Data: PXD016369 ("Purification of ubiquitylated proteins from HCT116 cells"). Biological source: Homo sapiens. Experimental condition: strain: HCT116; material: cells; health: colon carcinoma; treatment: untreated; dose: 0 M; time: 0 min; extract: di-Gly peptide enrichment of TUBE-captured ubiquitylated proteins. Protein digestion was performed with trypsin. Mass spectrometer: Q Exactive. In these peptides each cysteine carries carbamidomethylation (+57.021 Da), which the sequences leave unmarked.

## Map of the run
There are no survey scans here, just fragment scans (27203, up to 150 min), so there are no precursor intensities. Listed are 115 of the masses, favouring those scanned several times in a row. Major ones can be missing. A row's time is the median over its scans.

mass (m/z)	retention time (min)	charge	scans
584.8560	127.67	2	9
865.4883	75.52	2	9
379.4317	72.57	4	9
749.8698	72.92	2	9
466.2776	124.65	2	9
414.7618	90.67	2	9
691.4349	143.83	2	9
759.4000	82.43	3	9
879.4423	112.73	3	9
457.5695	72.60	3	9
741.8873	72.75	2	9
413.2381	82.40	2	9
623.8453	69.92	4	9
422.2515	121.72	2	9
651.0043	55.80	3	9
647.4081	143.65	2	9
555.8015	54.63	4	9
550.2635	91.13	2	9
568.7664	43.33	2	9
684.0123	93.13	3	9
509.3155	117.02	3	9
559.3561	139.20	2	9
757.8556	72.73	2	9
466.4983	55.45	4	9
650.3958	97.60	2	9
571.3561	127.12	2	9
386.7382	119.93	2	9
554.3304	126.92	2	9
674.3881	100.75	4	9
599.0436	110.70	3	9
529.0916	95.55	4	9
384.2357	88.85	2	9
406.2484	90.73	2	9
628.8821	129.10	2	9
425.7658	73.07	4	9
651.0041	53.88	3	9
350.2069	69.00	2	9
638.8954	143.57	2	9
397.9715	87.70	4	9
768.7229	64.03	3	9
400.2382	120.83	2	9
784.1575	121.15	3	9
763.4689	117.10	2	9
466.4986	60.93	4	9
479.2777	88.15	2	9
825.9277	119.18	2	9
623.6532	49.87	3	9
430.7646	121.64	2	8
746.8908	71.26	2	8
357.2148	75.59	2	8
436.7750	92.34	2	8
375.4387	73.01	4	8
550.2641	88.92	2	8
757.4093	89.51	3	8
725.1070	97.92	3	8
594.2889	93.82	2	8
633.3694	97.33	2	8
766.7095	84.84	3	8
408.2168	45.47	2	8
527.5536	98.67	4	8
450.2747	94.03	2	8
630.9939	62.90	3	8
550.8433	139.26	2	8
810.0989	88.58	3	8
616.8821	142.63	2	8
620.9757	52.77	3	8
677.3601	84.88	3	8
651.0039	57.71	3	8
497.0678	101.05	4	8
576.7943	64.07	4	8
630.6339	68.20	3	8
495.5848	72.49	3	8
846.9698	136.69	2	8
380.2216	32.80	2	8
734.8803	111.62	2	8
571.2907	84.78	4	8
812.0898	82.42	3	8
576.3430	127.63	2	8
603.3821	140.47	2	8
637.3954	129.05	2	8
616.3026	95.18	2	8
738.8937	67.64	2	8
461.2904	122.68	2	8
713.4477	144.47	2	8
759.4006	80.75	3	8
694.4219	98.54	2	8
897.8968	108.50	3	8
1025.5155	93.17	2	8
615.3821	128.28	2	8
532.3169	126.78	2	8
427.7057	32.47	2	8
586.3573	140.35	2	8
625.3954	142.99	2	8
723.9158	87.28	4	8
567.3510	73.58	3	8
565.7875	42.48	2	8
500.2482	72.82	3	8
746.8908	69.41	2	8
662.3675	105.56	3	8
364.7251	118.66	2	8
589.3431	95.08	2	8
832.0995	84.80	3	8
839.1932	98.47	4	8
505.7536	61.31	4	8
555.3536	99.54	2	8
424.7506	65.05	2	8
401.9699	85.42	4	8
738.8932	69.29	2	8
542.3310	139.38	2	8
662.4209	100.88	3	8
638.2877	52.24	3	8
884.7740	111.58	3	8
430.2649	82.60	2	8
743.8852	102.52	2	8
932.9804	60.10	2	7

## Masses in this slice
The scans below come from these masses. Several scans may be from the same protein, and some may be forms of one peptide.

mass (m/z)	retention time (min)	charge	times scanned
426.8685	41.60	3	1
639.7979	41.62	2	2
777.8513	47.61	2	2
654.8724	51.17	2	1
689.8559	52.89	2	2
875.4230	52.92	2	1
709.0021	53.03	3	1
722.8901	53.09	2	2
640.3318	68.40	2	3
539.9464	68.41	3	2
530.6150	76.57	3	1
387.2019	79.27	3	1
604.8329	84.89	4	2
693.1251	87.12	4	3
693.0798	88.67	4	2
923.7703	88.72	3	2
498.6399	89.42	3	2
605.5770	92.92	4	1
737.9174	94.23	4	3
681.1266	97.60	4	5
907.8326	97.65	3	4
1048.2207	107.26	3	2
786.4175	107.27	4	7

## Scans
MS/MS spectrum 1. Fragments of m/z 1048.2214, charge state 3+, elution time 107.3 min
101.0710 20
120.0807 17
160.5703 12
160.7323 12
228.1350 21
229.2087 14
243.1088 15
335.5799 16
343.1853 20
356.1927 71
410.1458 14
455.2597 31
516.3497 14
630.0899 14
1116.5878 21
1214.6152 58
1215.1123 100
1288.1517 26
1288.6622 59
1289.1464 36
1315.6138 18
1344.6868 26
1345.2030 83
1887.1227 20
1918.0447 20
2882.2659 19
Leading candidate: LNQVIFPVSYNDKFYKDVLEVGELAK(gg)
Estimated confidence: unlikely
Also possible: LNQVIFPVSYNDK(gg)FYKDVLEVGELAK (unlikely); LNQVIFPVSYNDKFYK(gg)DVLEVGELAK (unlikely)
The site of the modification is ambiguous.
Protein: N-alpha-acetyltransferase 50 (NAA50, Q9GZZ1), if the peptide is right
Peak labels under the best match: 1215.1123: y20 2+ M+1, 356.1927: b3, 1288.6622: y21 2+ M+1, 1214.6152: y20 2+, 455.2597: b4, 1344.6868: y22 2+, 1288.1517: y21 2+, 228.1350: b2, 101.0710: immonium Q, 120.0807: immonium F

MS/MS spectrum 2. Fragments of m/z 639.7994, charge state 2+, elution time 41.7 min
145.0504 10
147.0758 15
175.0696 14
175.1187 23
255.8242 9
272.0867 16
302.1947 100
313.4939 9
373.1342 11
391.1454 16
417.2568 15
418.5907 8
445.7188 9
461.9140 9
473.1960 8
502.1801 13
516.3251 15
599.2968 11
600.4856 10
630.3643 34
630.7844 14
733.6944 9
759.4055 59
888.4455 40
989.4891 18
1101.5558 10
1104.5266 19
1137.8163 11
Leading candidate: SSDTEENVK(gg)R
Estimated confidence: confident
Also possible: none in contention
Protein: Myc proto-oncogene protein (MYC, P01106)
Peak labels: 759.4055: y5, 888.4455: y6, 630.3643: y4, 175.1187: y1, 1104.5266: y8, 989.4891: y7, 272.0867: b3-H2O, 391.1454: b4, 147.0758: a2, 417.2568: y2, 516.3251: y3, 630.7844: prec-H2O 2+, 175.0696: b2, 502.1801: b5-H2O, 373.1342: b4-H2O

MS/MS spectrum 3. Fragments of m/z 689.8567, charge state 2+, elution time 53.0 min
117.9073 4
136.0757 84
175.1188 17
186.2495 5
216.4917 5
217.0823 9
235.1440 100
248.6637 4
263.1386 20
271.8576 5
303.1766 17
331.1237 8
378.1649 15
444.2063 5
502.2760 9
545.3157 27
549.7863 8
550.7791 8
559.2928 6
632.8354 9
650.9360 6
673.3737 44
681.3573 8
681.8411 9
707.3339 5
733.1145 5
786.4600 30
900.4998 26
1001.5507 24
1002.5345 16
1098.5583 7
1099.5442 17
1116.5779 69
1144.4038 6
Leading candidate: YVDTNLQK(gg)QR
Estimated confidence: confident
Also possible: none in contention
Protein: Mortality factor 4-like protein 1 (MORF4L1, Q9UBU8)
Peak labels: 235.1440: a2, 136.0757: immonium Y, 1116.5779: y8, 673.3737: y4, 786.4600: y5, 545.3157: y3, 900.4998: y6, 1001.5507: y7, 263.1386: b2, 175.1188: y1, 303.1766: y2, 1099.5442: y8-NH3, 378.1649: b3, 217.0823: int. DT, 549.7863: y8-H2O 2+, 331.1237: int. DTN, 1098.5583: y8-H2O, 444.2063: int. DTNL

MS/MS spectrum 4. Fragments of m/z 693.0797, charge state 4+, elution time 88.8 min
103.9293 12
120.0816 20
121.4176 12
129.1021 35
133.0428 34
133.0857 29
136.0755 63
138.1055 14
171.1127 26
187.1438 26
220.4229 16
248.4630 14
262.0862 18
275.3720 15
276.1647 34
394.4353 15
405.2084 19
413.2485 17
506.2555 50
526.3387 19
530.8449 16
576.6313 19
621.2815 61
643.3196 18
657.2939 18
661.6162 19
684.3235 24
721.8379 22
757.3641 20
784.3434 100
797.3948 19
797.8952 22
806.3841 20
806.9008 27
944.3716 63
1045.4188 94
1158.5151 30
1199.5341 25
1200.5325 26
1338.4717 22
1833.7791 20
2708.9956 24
Leading candidate: TPVDRDTEDGLK(gg)AVITCYDTETR
Estimated confidence: probable
Also possible: none in contention
Protein: Kelch-like protein 11 (KLHL11, Q9NVR0)
Peak labels: 784.3434: y6, 1045.4188: y8, 944.3716: y7, 136.0755: immonium Y, 621.2815: y5, 506.2555: y4, 133.0428: immonium C(cam), 276.1647: y2, 1158.5151: y9, 1200.5325: b11 M+1, 171.1127: a2, 1199.5341: b11, 684.3235: b6, 797.8952: b14-NH3 2+, 797.3948: b14-H2O 2+, 405.2084: y3, 262.0862: int. TC, 413.2485: int. GLK(gg)

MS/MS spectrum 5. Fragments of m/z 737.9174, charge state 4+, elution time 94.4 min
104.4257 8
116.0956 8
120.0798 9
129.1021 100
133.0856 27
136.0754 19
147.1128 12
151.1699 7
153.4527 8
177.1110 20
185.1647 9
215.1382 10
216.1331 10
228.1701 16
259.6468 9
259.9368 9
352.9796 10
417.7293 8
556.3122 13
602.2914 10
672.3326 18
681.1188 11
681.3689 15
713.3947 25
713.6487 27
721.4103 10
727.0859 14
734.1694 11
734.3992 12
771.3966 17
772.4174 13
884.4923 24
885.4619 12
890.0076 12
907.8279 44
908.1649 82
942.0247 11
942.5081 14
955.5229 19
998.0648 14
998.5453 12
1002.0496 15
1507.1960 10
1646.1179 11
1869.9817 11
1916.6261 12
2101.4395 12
Leading candidate: VKGGGHVAQIYAIRQSISKALVAYYQK
Estimated confidence: probable
Also possible: none in contention
Protein: Small ribosomal subunit protein uS9 (RPS16, P62249)
Peak labels: 129.1021: y1-H2O, 908.1649: y25 3+ M+1, 907.8279: y25 3+, 884.4923: y7, 136.0754: immonium Y, 955.5229: y8, 672.3326: y5, 771.3966: y6, 228.1701: b2, 147.1128: y1, 890.0076: b17 2+, 259.6468: b6-H2O 2+, 417.7293: b9 2+

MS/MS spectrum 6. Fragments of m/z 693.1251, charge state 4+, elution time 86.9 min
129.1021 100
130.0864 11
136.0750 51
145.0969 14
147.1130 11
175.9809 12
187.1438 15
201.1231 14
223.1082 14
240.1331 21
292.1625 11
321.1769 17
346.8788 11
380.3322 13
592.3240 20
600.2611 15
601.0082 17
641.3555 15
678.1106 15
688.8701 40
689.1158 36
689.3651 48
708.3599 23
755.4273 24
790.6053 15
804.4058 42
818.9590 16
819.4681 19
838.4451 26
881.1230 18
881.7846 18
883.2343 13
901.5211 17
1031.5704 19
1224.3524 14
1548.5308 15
Leading candidate: KESYSIYVYKVLKQVHPDTGISSK
Estimated confidence: probable
Also possible: none in contention
Protein: Histone H2B type 1-O (H2BC17, P23527) (or a close relative)
Peak labels: 129.1021: y1-H2O, 136.0750: immonium Y, 689.3651: prec-NH3 4+ M+2, 804.4058: y8, 688.8701: prec-NH3 4+, 689.1158: prec-NH3 4+ M+1, 708.3599: b6, 240.1331: b2-H2O, 592.3240: y6, 1031.5704: y18 2+, 819.4681: y15 2+ M+1, 881.1230: y23 3+, 321.1769: y3, 818.9590: y15 2+, 147.1130: y1, 130.0864: y1-NH3

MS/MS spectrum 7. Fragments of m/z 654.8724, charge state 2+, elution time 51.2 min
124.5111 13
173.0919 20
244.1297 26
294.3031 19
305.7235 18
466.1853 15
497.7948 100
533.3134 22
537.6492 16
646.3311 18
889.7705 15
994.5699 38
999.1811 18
Leading candidate: TAAAPK(gg)AGPGVVR
Estimated confidence: probable
Also possible: none in contention
Protein: Microtubule-associated protein RP/EB family member 1 (MAPRE1, Q15691)
Peak labels: 497.7948: y9 2+, 244.1297: b3, 533.3134: y10 2+, 173.0919: b2

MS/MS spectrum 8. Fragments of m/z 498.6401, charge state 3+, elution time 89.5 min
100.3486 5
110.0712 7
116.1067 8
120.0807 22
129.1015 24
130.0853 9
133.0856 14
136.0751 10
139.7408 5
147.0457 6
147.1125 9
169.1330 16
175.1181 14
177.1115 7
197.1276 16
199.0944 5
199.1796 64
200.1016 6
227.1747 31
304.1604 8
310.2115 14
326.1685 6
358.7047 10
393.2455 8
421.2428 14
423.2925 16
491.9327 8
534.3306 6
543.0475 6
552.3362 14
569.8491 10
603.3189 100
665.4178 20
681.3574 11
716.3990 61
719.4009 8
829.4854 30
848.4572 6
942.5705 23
Leading candidate: LLEPVLLLGK(gg)ER
Estimated confidence: confident
Also possible: none in contention
Protein: Small ribosomal subunit protein uS9 (RPS16, P62249)
Peak labels: 603.3189: y4, 199.1796: a2, 716.3990: y5, 227.1747: b2, 829.4854: y6, 942.5705: y7, 665.4178: b6, 169.1330: int. PV-CO, 197.1276: int. PV, 423.2925: int. PVLL, 552.3362: b5, 310.2115: int. PVL, 175.1181: y1, 358.7047: y5 2+, 569.8491: y9 2+, 304.1604: y2, 326.1685: int. EPV, 534.3306: b5-H2O

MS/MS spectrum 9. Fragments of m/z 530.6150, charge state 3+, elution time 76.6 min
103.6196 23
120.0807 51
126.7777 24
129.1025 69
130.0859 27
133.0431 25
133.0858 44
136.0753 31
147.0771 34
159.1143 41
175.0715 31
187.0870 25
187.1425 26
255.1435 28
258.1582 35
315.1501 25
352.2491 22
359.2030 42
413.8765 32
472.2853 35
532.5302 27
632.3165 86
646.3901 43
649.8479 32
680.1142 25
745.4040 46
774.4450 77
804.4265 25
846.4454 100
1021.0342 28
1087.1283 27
Leading candidate: SSVDLK(gg)TLCISPR
Estimated confidence: confident
Also possible: none in contention
Protein: Exosome complex component RRP42 (EXOSC7, Q15024)
Peak labels: 846.4454: y7, 632.3165: y5, 745.4040: y6, 359.2030: y3, 472.2853: y4, 147.0771: a2, 649.8479: y10-H2O 2+, 175.0715: b2, 255.1435: y2-NH3, 133.0431: immonium C(cam)

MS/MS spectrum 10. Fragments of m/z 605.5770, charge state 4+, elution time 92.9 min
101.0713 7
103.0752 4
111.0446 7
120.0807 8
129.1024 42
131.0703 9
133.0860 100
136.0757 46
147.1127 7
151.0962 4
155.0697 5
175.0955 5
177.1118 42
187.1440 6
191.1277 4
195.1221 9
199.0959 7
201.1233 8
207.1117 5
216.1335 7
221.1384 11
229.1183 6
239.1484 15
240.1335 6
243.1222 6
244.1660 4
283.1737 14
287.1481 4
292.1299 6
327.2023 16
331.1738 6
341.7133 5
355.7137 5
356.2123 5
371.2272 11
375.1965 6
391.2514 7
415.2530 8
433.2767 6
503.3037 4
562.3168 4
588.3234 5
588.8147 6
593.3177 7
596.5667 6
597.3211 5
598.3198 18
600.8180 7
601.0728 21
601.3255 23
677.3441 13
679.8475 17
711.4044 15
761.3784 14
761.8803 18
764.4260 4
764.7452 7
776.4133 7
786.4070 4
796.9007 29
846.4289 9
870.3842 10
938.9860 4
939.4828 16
Leading candidate: QSISKALVAYYQKYVDEASKK
Estimated confidence: confident
Also possible: none in contention
Protein: Small ribosomal subunit protein uS9 (RPS16, P62249)
Peak labels: 136.0757: immonium Y, 129.1024: y1-H2O, 796.9007: y13 2+, 601.3255: prec-NH3 4+, 601.0728: prec-H2O 4+, 761.8803: y12 2+ M+1, 598.3198: y10 2+, 679.8475: y11 2+, 939.4828: y8, 711.4044: b7-NH3, 761.3784: y12 2+, 677.3441: y6, 846.4289: y14 2+, 101.0713: a1, 776.4133: y7, 147.1127: y1, 433.2767: y4, 355.7137: b7-H2O 2+, 562.3168: y5, 764.4260: y20 3+

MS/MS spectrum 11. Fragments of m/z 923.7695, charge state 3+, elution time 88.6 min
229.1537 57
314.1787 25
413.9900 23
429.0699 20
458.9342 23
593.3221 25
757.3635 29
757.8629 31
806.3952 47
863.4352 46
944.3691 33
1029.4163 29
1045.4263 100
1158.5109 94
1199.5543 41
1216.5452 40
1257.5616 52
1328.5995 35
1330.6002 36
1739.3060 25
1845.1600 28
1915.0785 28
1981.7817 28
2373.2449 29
Same neutral mass as scan 4, at another charge and at about the same time. Shared peaks include that scan's b11, y7, y8 and y9.
Leading candidate: TPVDRDTEDGLK(gg)AVITCYDTETR
Estimated confidence: probable
Also possible: none in contention
Protein: Kelch-like protein 11 (KLHL11, Q9NVR0)
Peak labels: 1045.4263: y8, 1158.5109: y9, 1257.5616: y10, 806.3952: b14 2+, 1199.5543: b11, 1328.5995: y11, 944.3691: y7, 314.1787: int. K(gg)A

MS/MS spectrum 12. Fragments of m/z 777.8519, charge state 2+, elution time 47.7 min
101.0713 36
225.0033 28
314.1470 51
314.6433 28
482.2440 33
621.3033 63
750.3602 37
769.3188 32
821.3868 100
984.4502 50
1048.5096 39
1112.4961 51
Leading candidate: ANQEQYAEGK(gg)M(ox)R
Estimated confidence: confident
Also possible: none in contention
Protein: Mortality factor 4-like protein 1 (MORF4L1, Q9UBU8)
Peak labels: 821.3868: y6, 621.3033: y4, 314.1470: b3, 1112.4961: y8, 984.4502: y7, 1048.5096: y8-CH4SO, 750.3602: y5, 101.0713: immonium Q, 769.3188: prec-NH3 2+

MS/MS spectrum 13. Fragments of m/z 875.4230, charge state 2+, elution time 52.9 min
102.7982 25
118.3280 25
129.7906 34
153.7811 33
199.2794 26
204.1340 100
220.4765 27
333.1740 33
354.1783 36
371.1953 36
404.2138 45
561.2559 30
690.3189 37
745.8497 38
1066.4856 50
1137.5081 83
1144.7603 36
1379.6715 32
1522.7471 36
Leading candidate: ELQK(gg)ANQEQYAEGK
Estimated confidence: probable
Also possible: none in contention
Protein: Mortality factor 4-like protein 1 (MORF4L1, Q9UBU8)
Peak labels: 204.1340: y2, 1137.5081: y10, 1066.4856: y9, 404.2138: y4, 745.8497: y12-NH3 2+, 690.3189: y11 2+, 371.1953: b3, 333.1740: y3, 1379.6715: y11

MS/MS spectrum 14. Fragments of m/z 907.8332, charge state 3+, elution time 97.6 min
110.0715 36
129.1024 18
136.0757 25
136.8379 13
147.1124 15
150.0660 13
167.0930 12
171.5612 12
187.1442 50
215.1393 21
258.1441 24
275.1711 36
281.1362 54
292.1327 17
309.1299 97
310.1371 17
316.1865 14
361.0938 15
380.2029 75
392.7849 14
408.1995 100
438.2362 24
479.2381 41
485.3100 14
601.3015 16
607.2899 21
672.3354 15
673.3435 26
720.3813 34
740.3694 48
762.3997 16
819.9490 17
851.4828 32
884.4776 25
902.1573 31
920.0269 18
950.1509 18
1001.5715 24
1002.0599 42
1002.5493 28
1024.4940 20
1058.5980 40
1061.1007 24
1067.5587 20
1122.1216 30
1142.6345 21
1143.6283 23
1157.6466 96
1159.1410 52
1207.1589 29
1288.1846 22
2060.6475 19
Relative to scan 5, this peptide measures about 227.16 Da lighter. Shared peaks include scan 5's y1, y5 and y7.
Leading candidate: GGGHVAQIYAIRQSISKALVAYYQK
Estimated confidence: confident
Also possible: none in contention
Protein: Small ribosomal subunit protein uS9 (RPS16, P62249)
Peak labels: 408.1995: b5, 309.1299: b4, 1157.6466: y20 2+, 380.2029: a5, 281.1362: a4, 479.2381: b6, 275.1711: y2, 110.0715: immonium H, 720.3813: b8, 902.1573: prec-NH3 3+, 1122.1216: y19 2+, 136.0757: immonium Y, 884.4776: y7, 438.2362: y3, 1001.5715: y17 2+, 258.1441: y2-NH3, 1061.1007: b21 2+, 1288.1846: b24 2+, 607.2899: b7, 1142.6345: b22 2+, 1067.5587: b11, 920.0269: y16 2+, 129.1024: y1-H2O, 819.9490: b16 2+, 601.3015: y4, 147.1124: y1, 672.3354: y5

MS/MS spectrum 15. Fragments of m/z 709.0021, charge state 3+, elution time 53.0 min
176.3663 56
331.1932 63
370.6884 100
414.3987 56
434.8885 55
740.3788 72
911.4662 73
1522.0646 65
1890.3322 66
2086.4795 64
Leading candidate: QK(gg)TPGNGDGGSTSETPQPPR
Estimated confidence: possible
Also possible: none in contention
Protein: Mortality factor 4-like protein 1 (MORF4L1, Q9UBU8), if the peptide is right
Peak labels: 370.6884: b6 2+, 911.4662: y8, 740.3788: b6

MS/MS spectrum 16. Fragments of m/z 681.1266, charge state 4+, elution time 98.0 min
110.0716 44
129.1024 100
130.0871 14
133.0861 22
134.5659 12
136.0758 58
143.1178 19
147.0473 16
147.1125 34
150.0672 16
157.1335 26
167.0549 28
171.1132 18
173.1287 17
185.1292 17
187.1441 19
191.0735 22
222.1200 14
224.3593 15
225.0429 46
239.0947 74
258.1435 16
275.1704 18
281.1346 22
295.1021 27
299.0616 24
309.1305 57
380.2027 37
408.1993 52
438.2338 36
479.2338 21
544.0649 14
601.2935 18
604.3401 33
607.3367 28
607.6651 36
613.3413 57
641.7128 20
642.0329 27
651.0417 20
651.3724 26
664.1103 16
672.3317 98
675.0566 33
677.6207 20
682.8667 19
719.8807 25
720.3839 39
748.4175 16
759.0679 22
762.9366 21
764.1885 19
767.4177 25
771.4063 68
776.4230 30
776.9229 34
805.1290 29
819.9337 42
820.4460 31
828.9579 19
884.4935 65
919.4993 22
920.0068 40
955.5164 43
The same neutral mass as scan 14, at another charge and at about the same time. Shared peaks include that scan's b8, b16 2+, y1, y2, y3, y4, y5 and y7.
Leading candidate: GGGHVAQIYAIRQSISKALVAYYQK
Estimated confidence: confident
Also possible: none in contention
Protein: Small ribosomal subunit protein uS9 (RPS16, P62249)
Peak labels: 129.1024: y1-H2O, 672.3317: y5, 771.4063: y6, 884.4935: y7, 136.0758: immonium Y, 309.1305: b4, 613.3413: b18 3+, 408.1993: b5, 110.0716: immonium H, 955.5164: y8, 819.9337: b16 2+, 920.0068: b18 2+ M+1, 720.3839: b8, 380.2027: a5, 438.2338: y3, 776.9229: b15 2+ M+1, 147.1125: y1, 776.4230: b15 2+, 805.1290: y21 3+, 651.3724: b19 3+ M+1, 157.1335: int. AI-CO, 767.4177: b15-H2O 2+, 719.8807: b14 2+, 281.1346: a4, 919.4993: b18 2+, 479.2338: b6, 651.0417: b19 3+, 143.1178: int. VA-CO, 275.1704: y2, 601.2935: y4, 171.1132: int. VA, 185.1292: int. AI, 258.1435: y2-NH3, 748.4175: y19 3+, 130.0871: y1-NH3

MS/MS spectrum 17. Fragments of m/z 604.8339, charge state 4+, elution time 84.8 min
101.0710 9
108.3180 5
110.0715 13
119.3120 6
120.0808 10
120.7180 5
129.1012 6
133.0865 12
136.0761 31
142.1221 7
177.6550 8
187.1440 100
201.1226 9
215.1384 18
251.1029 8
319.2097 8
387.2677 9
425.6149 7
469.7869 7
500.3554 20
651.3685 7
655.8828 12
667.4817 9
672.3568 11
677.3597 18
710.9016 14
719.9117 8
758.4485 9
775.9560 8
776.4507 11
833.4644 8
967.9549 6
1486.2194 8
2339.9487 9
Leading candidate: no peptide assigned

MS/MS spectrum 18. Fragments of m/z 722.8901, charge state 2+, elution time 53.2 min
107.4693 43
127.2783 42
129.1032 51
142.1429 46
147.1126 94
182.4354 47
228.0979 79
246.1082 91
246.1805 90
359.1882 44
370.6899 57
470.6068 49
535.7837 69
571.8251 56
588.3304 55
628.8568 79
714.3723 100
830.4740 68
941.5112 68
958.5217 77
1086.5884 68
Leading candidate: TSGLQQK(gg)NVEVK
Estimated confidence: confident
Also possible: none in contention
Protein: Mortality factor 4-like protein 1 (MORF4L1, Q9UBU8)
Peak labels: 714.3723: prec-NH3 2+, 147.1126: y1, 246.1082: b3, 246.1805: y2, 628.8568: y10 2+, 228.0979: b3-H2O, 958.5217: y7, 535.7837: b9 2+, 830.4740: y6, 1086.5884: y8, 941.5112: y7-NH3, 588.3304: y5, 129.1032: y1-H2O, 359.1882: b4

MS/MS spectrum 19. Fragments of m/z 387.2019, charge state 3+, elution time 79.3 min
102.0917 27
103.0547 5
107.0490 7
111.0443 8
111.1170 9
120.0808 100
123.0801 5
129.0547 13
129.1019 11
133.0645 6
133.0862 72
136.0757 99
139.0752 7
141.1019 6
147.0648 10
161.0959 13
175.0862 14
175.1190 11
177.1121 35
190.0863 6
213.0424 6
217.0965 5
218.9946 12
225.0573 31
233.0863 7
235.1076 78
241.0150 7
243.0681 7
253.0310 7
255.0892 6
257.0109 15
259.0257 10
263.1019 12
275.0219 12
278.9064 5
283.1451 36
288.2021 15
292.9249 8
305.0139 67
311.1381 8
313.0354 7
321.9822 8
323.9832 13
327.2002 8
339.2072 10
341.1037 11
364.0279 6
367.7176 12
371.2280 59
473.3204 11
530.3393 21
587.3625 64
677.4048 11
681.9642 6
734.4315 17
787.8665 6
Leading candidate: DFYFGK(gg)LR
Estimated confidence: confident
Also possible: none in contention
Protein: Microtubule-associated protein RP/EB family member 1 (MAPRE1, Q15691) (or a close relative)
Peak labels: 120.0808: immonium F, 136.0757: immonium Y, 235.1076: a2, 587.3625: y4, 530.3393: y3, 734.4315: y5, 288.2021: y2, 263.1019: b2, 367.7176: y5 2+, 175.1190: y1

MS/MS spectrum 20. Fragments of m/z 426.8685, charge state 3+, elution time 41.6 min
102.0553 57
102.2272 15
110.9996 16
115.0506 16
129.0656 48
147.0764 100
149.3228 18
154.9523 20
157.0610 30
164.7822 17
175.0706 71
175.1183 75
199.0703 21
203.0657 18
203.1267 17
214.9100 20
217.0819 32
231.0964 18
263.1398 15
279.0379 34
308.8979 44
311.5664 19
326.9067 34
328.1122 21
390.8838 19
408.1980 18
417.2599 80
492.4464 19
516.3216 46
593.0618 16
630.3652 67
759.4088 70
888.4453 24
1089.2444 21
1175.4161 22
Same neutral mass as scan 2, at another charge and at about the same time. Shared peaks include scan 2's b2, y1, y2, y3, y4, y5 and y6.
Leading candidate: SSDTEENVK(gg)R
Estimated confidence: confident
Also possible: none in contention
Protein: Myc proto-oncogene protein (MYC, P01106)
Peak labels: 147.0764: a2, 417.2599: y2, 175.1183: y1, 175.0706: b2, 759.4088: y5, 630.3652: y4, 102.0553: immonium E, 516.3216: y3, 217.0819: int. DT, 157.0610: b2-H2O, 888.4453: y6, 199.0703: int. DT-H2O, 203.0657: int. SD, 231.0964: int. TE

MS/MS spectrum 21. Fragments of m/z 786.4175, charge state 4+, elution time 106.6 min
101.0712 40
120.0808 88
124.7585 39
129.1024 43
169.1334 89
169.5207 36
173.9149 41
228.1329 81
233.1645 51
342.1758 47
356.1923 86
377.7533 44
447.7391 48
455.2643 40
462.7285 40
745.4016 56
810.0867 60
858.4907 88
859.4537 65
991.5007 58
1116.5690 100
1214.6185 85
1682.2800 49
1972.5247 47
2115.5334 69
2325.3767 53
Leading candidate: LNQVIFPVSYNDKFYK(gg)DVLEVGELAK
Estimated confidence: possible
Also possible: LNQVIFPVSYNDK(gg)FYKDVLEVGELAK (possible)
The site of the modification is ambiguous.
Protein: N-alpha-acetyltransferase 50 (NAA50, Q9GZZ1)
Peak labels under the best match: 1116.5690: y18 2+, 858.4907: y8, 120.0808: immonium F, 356.1923: b3, 1214.6185: y20 2+, 228.1329: b2, 810.0867: y20 3+, 991.5007: y16 2+, 745.4016: y7, 342.1758: int. NQV, 129.1024: y1-H2O, 101.0712: immonium Q, 455.2643: b4

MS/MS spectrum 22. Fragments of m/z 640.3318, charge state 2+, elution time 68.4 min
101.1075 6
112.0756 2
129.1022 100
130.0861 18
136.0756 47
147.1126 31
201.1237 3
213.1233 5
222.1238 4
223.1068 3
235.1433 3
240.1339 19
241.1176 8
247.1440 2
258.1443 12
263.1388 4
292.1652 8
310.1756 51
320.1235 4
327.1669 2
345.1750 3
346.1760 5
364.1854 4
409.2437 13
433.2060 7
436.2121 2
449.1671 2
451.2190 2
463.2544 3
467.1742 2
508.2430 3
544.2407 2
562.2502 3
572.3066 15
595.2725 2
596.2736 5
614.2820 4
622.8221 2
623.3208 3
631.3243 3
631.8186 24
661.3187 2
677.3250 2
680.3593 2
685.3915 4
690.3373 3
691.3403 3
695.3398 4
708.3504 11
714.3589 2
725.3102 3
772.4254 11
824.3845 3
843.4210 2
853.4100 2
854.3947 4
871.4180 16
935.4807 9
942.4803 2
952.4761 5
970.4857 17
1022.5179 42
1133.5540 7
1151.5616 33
Leading candidate: KESYSIYVYK
Estimated confidence: confident
Also possible: none in contention
Protein: Histone H2B type 1-O (H2BC17, P23527) (or a close relative)
Peak labels: 129.1022: y1-H2O, 310.1756: y2, 136.0756: immonium Y, 1022.5179: y8, 1151.5616: y9, 147.1126: y1, 631.8186: prec-NH3 2+, 240.1339: b2-H2O, 130.0861: y1-NH3, 970.4857: b8, 871.4180: b7, 572.3066: y4, 409.2437: y3, 258.1443: b2, 708.3504: b6, 772.4254: y6, 935.4807: y7, 241.1176: b2-NH3, 292.1652: y2-H2O, 1133.5540: b9, 101.1075: a1, 952.4761: b8-H2O, 346.1760: int. YSI-H2O, 685.3915: y5, 364.1854: int. YSI, 854.3947: b7-NH3, 263.1388: int. YV, 345.1750: b3, 631.3243: prec-H2O 2+, 201.1237: int. SI, 463.2544: int. SIYV, 235.1433: int. YV-CO, 508.2430: b4, 680.3593: a6, 853.4100: b7-H2O, 843.4210: a7, 327.1669: b3-H2O, 595.2725: b5, 467.1742: int. ESYS, 451.2190: int. SYSI, 436.2121: b7 2+

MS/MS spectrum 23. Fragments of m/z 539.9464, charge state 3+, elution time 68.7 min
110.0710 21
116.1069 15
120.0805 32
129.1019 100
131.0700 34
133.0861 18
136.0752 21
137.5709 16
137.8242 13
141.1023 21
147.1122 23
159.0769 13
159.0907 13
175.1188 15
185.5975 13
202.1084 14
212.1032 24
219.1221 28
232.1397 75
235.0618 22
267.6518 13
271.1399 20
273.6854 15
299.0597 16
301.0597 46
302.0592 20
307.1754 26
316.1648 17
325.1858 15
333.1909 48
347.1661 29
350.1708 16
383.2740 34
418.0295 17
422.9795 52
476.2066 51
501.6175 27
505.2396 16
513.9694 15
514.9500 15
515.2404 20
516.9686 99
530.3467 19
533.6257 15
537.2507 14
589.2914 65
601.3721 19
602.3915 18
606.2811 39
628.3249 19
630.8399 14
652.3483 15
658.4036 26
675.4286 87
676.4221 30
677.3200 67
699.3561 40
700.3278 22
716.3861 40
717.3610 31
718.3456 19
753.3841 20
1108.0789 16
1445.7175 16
Leading candidate: KVGDDIAK(gg)ATGDWK
Estimated confidence: confident
Also possible: none in contention
Protein: Large ribosomal subunit protein uL11 (RPL12, P30050)
Peak labels: 129.1019: y1-H2O, 677.3200: y6, 333.1909: y2, 699.3561: b7, 606.2811: y5, 147.1122: y1, 515.2404: b5, 628.3249: b6, 316.1648: y2-NH3, 505.2396: y4, 159.0907: immonium W

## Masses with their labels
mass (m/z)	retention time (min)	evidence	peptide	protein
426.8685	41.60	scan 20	SSDTEENVK(gg)R	MYC
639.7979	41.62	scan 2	SSDTEENVK(gg)R	MYC
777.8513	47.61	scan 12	ANQEQYAEGK(gg)M(ox)R	MORF4L1
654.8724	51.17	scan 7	TAAAPK(gg)AGPGVVR	MAPRE1
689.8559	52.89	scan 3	YVDTNLQK(gg)QR	MORF4L1
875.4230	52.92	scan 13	ELQK(gg)ANQEQYAEGK	MORF4L1
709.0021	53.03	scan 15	QK(gg)TPGNGDGGSTSETPQPPR (uncertain)	MORF4L1, if the peptide is right
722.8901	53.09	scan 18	TSGLQQK(gg)NVEVK	MORF4L1
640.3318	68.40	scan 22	KESYSIYVYK	H2BC17 (or a close relative)
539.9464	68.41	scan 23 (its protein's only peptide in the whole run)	KVGDDIAK(gg)ATGDWK	RPL12 (rests on one peptide)
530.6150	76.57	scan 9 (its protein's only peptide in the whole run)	SSVDLK(gg)TLCISPR	EXOSC7 (rests on one peptide)
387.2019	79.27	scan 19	DFYFGK(gg)LR	MAPRE1 (or a close relative)
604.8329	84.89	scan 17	not assigned	-
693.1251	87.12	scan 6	KESYSIYVYKVLKQVHPDTGISSK	H2BC17 (or a close relative)
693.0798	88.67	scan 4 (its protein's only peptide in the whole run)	TPVDRDTEDGLK(gg)AVITCYDTETR	KLHL11 (rests on one peptide)
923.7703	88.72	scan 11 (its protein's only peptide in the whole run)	TPVDRDTEDGLK(gg)AVITCYDTETR	KLHL11 (rests on one peptide)
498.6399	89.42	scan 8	LLEPVLLLGK(gg)ER	RPS16
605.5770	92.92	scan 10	QSISKALVAYYQKYVDEASKK	RPS16
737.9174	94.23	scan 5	VKGGGHVAQIYAIRQSISKALVAYYQK	RPS16
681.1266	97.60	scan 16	GGGHVAQIYAIRQSISKALVAYYQK	RPS16
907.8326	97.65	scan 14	GGGHVAQIYAIRQSISKALVAYYQK	RPS16
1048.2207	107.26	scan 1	LNQVIFPVSYNDKFYKDVLEVGELAK(gg) (only a guess)	NAA50, if the peptide is right
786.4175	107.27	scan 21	LNQVIFPVSYNDKFYK(gg)DVLEVGELAK (site uncertain)	NAA50

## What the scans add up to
- Scans 3, 12, 13 and 18: 4 peptides of Mortality factor 4-like protein 1 (MORF4L1, Q9UBU8). These scans cover residues 104-129 and 137-148 of its 362 residues. Scan 15 may belong here too.
- Scans 5, 8, 10, 14 and 16: 4 peptides of Small ribosomal subunit protein uS9 (RPS16, P62249). These scans cover residues 51-62 and 72-106 of its 146 residues.
- Scans 6 and 22: 2 peptides of Histone H2B type 1-O (H2BC17, P23527). These scans cover residues 35-58 of its 126 residues. Each could also come from a close relative.
- Scans 7 and 19: 2 peptides of Microtubule-associated protein RP/EB family member 1 (MAPRE1, Q15691). These scans cover residues 169-181 and 215-222 of its 268 residues. 1 of the peptides could also come from a close relative.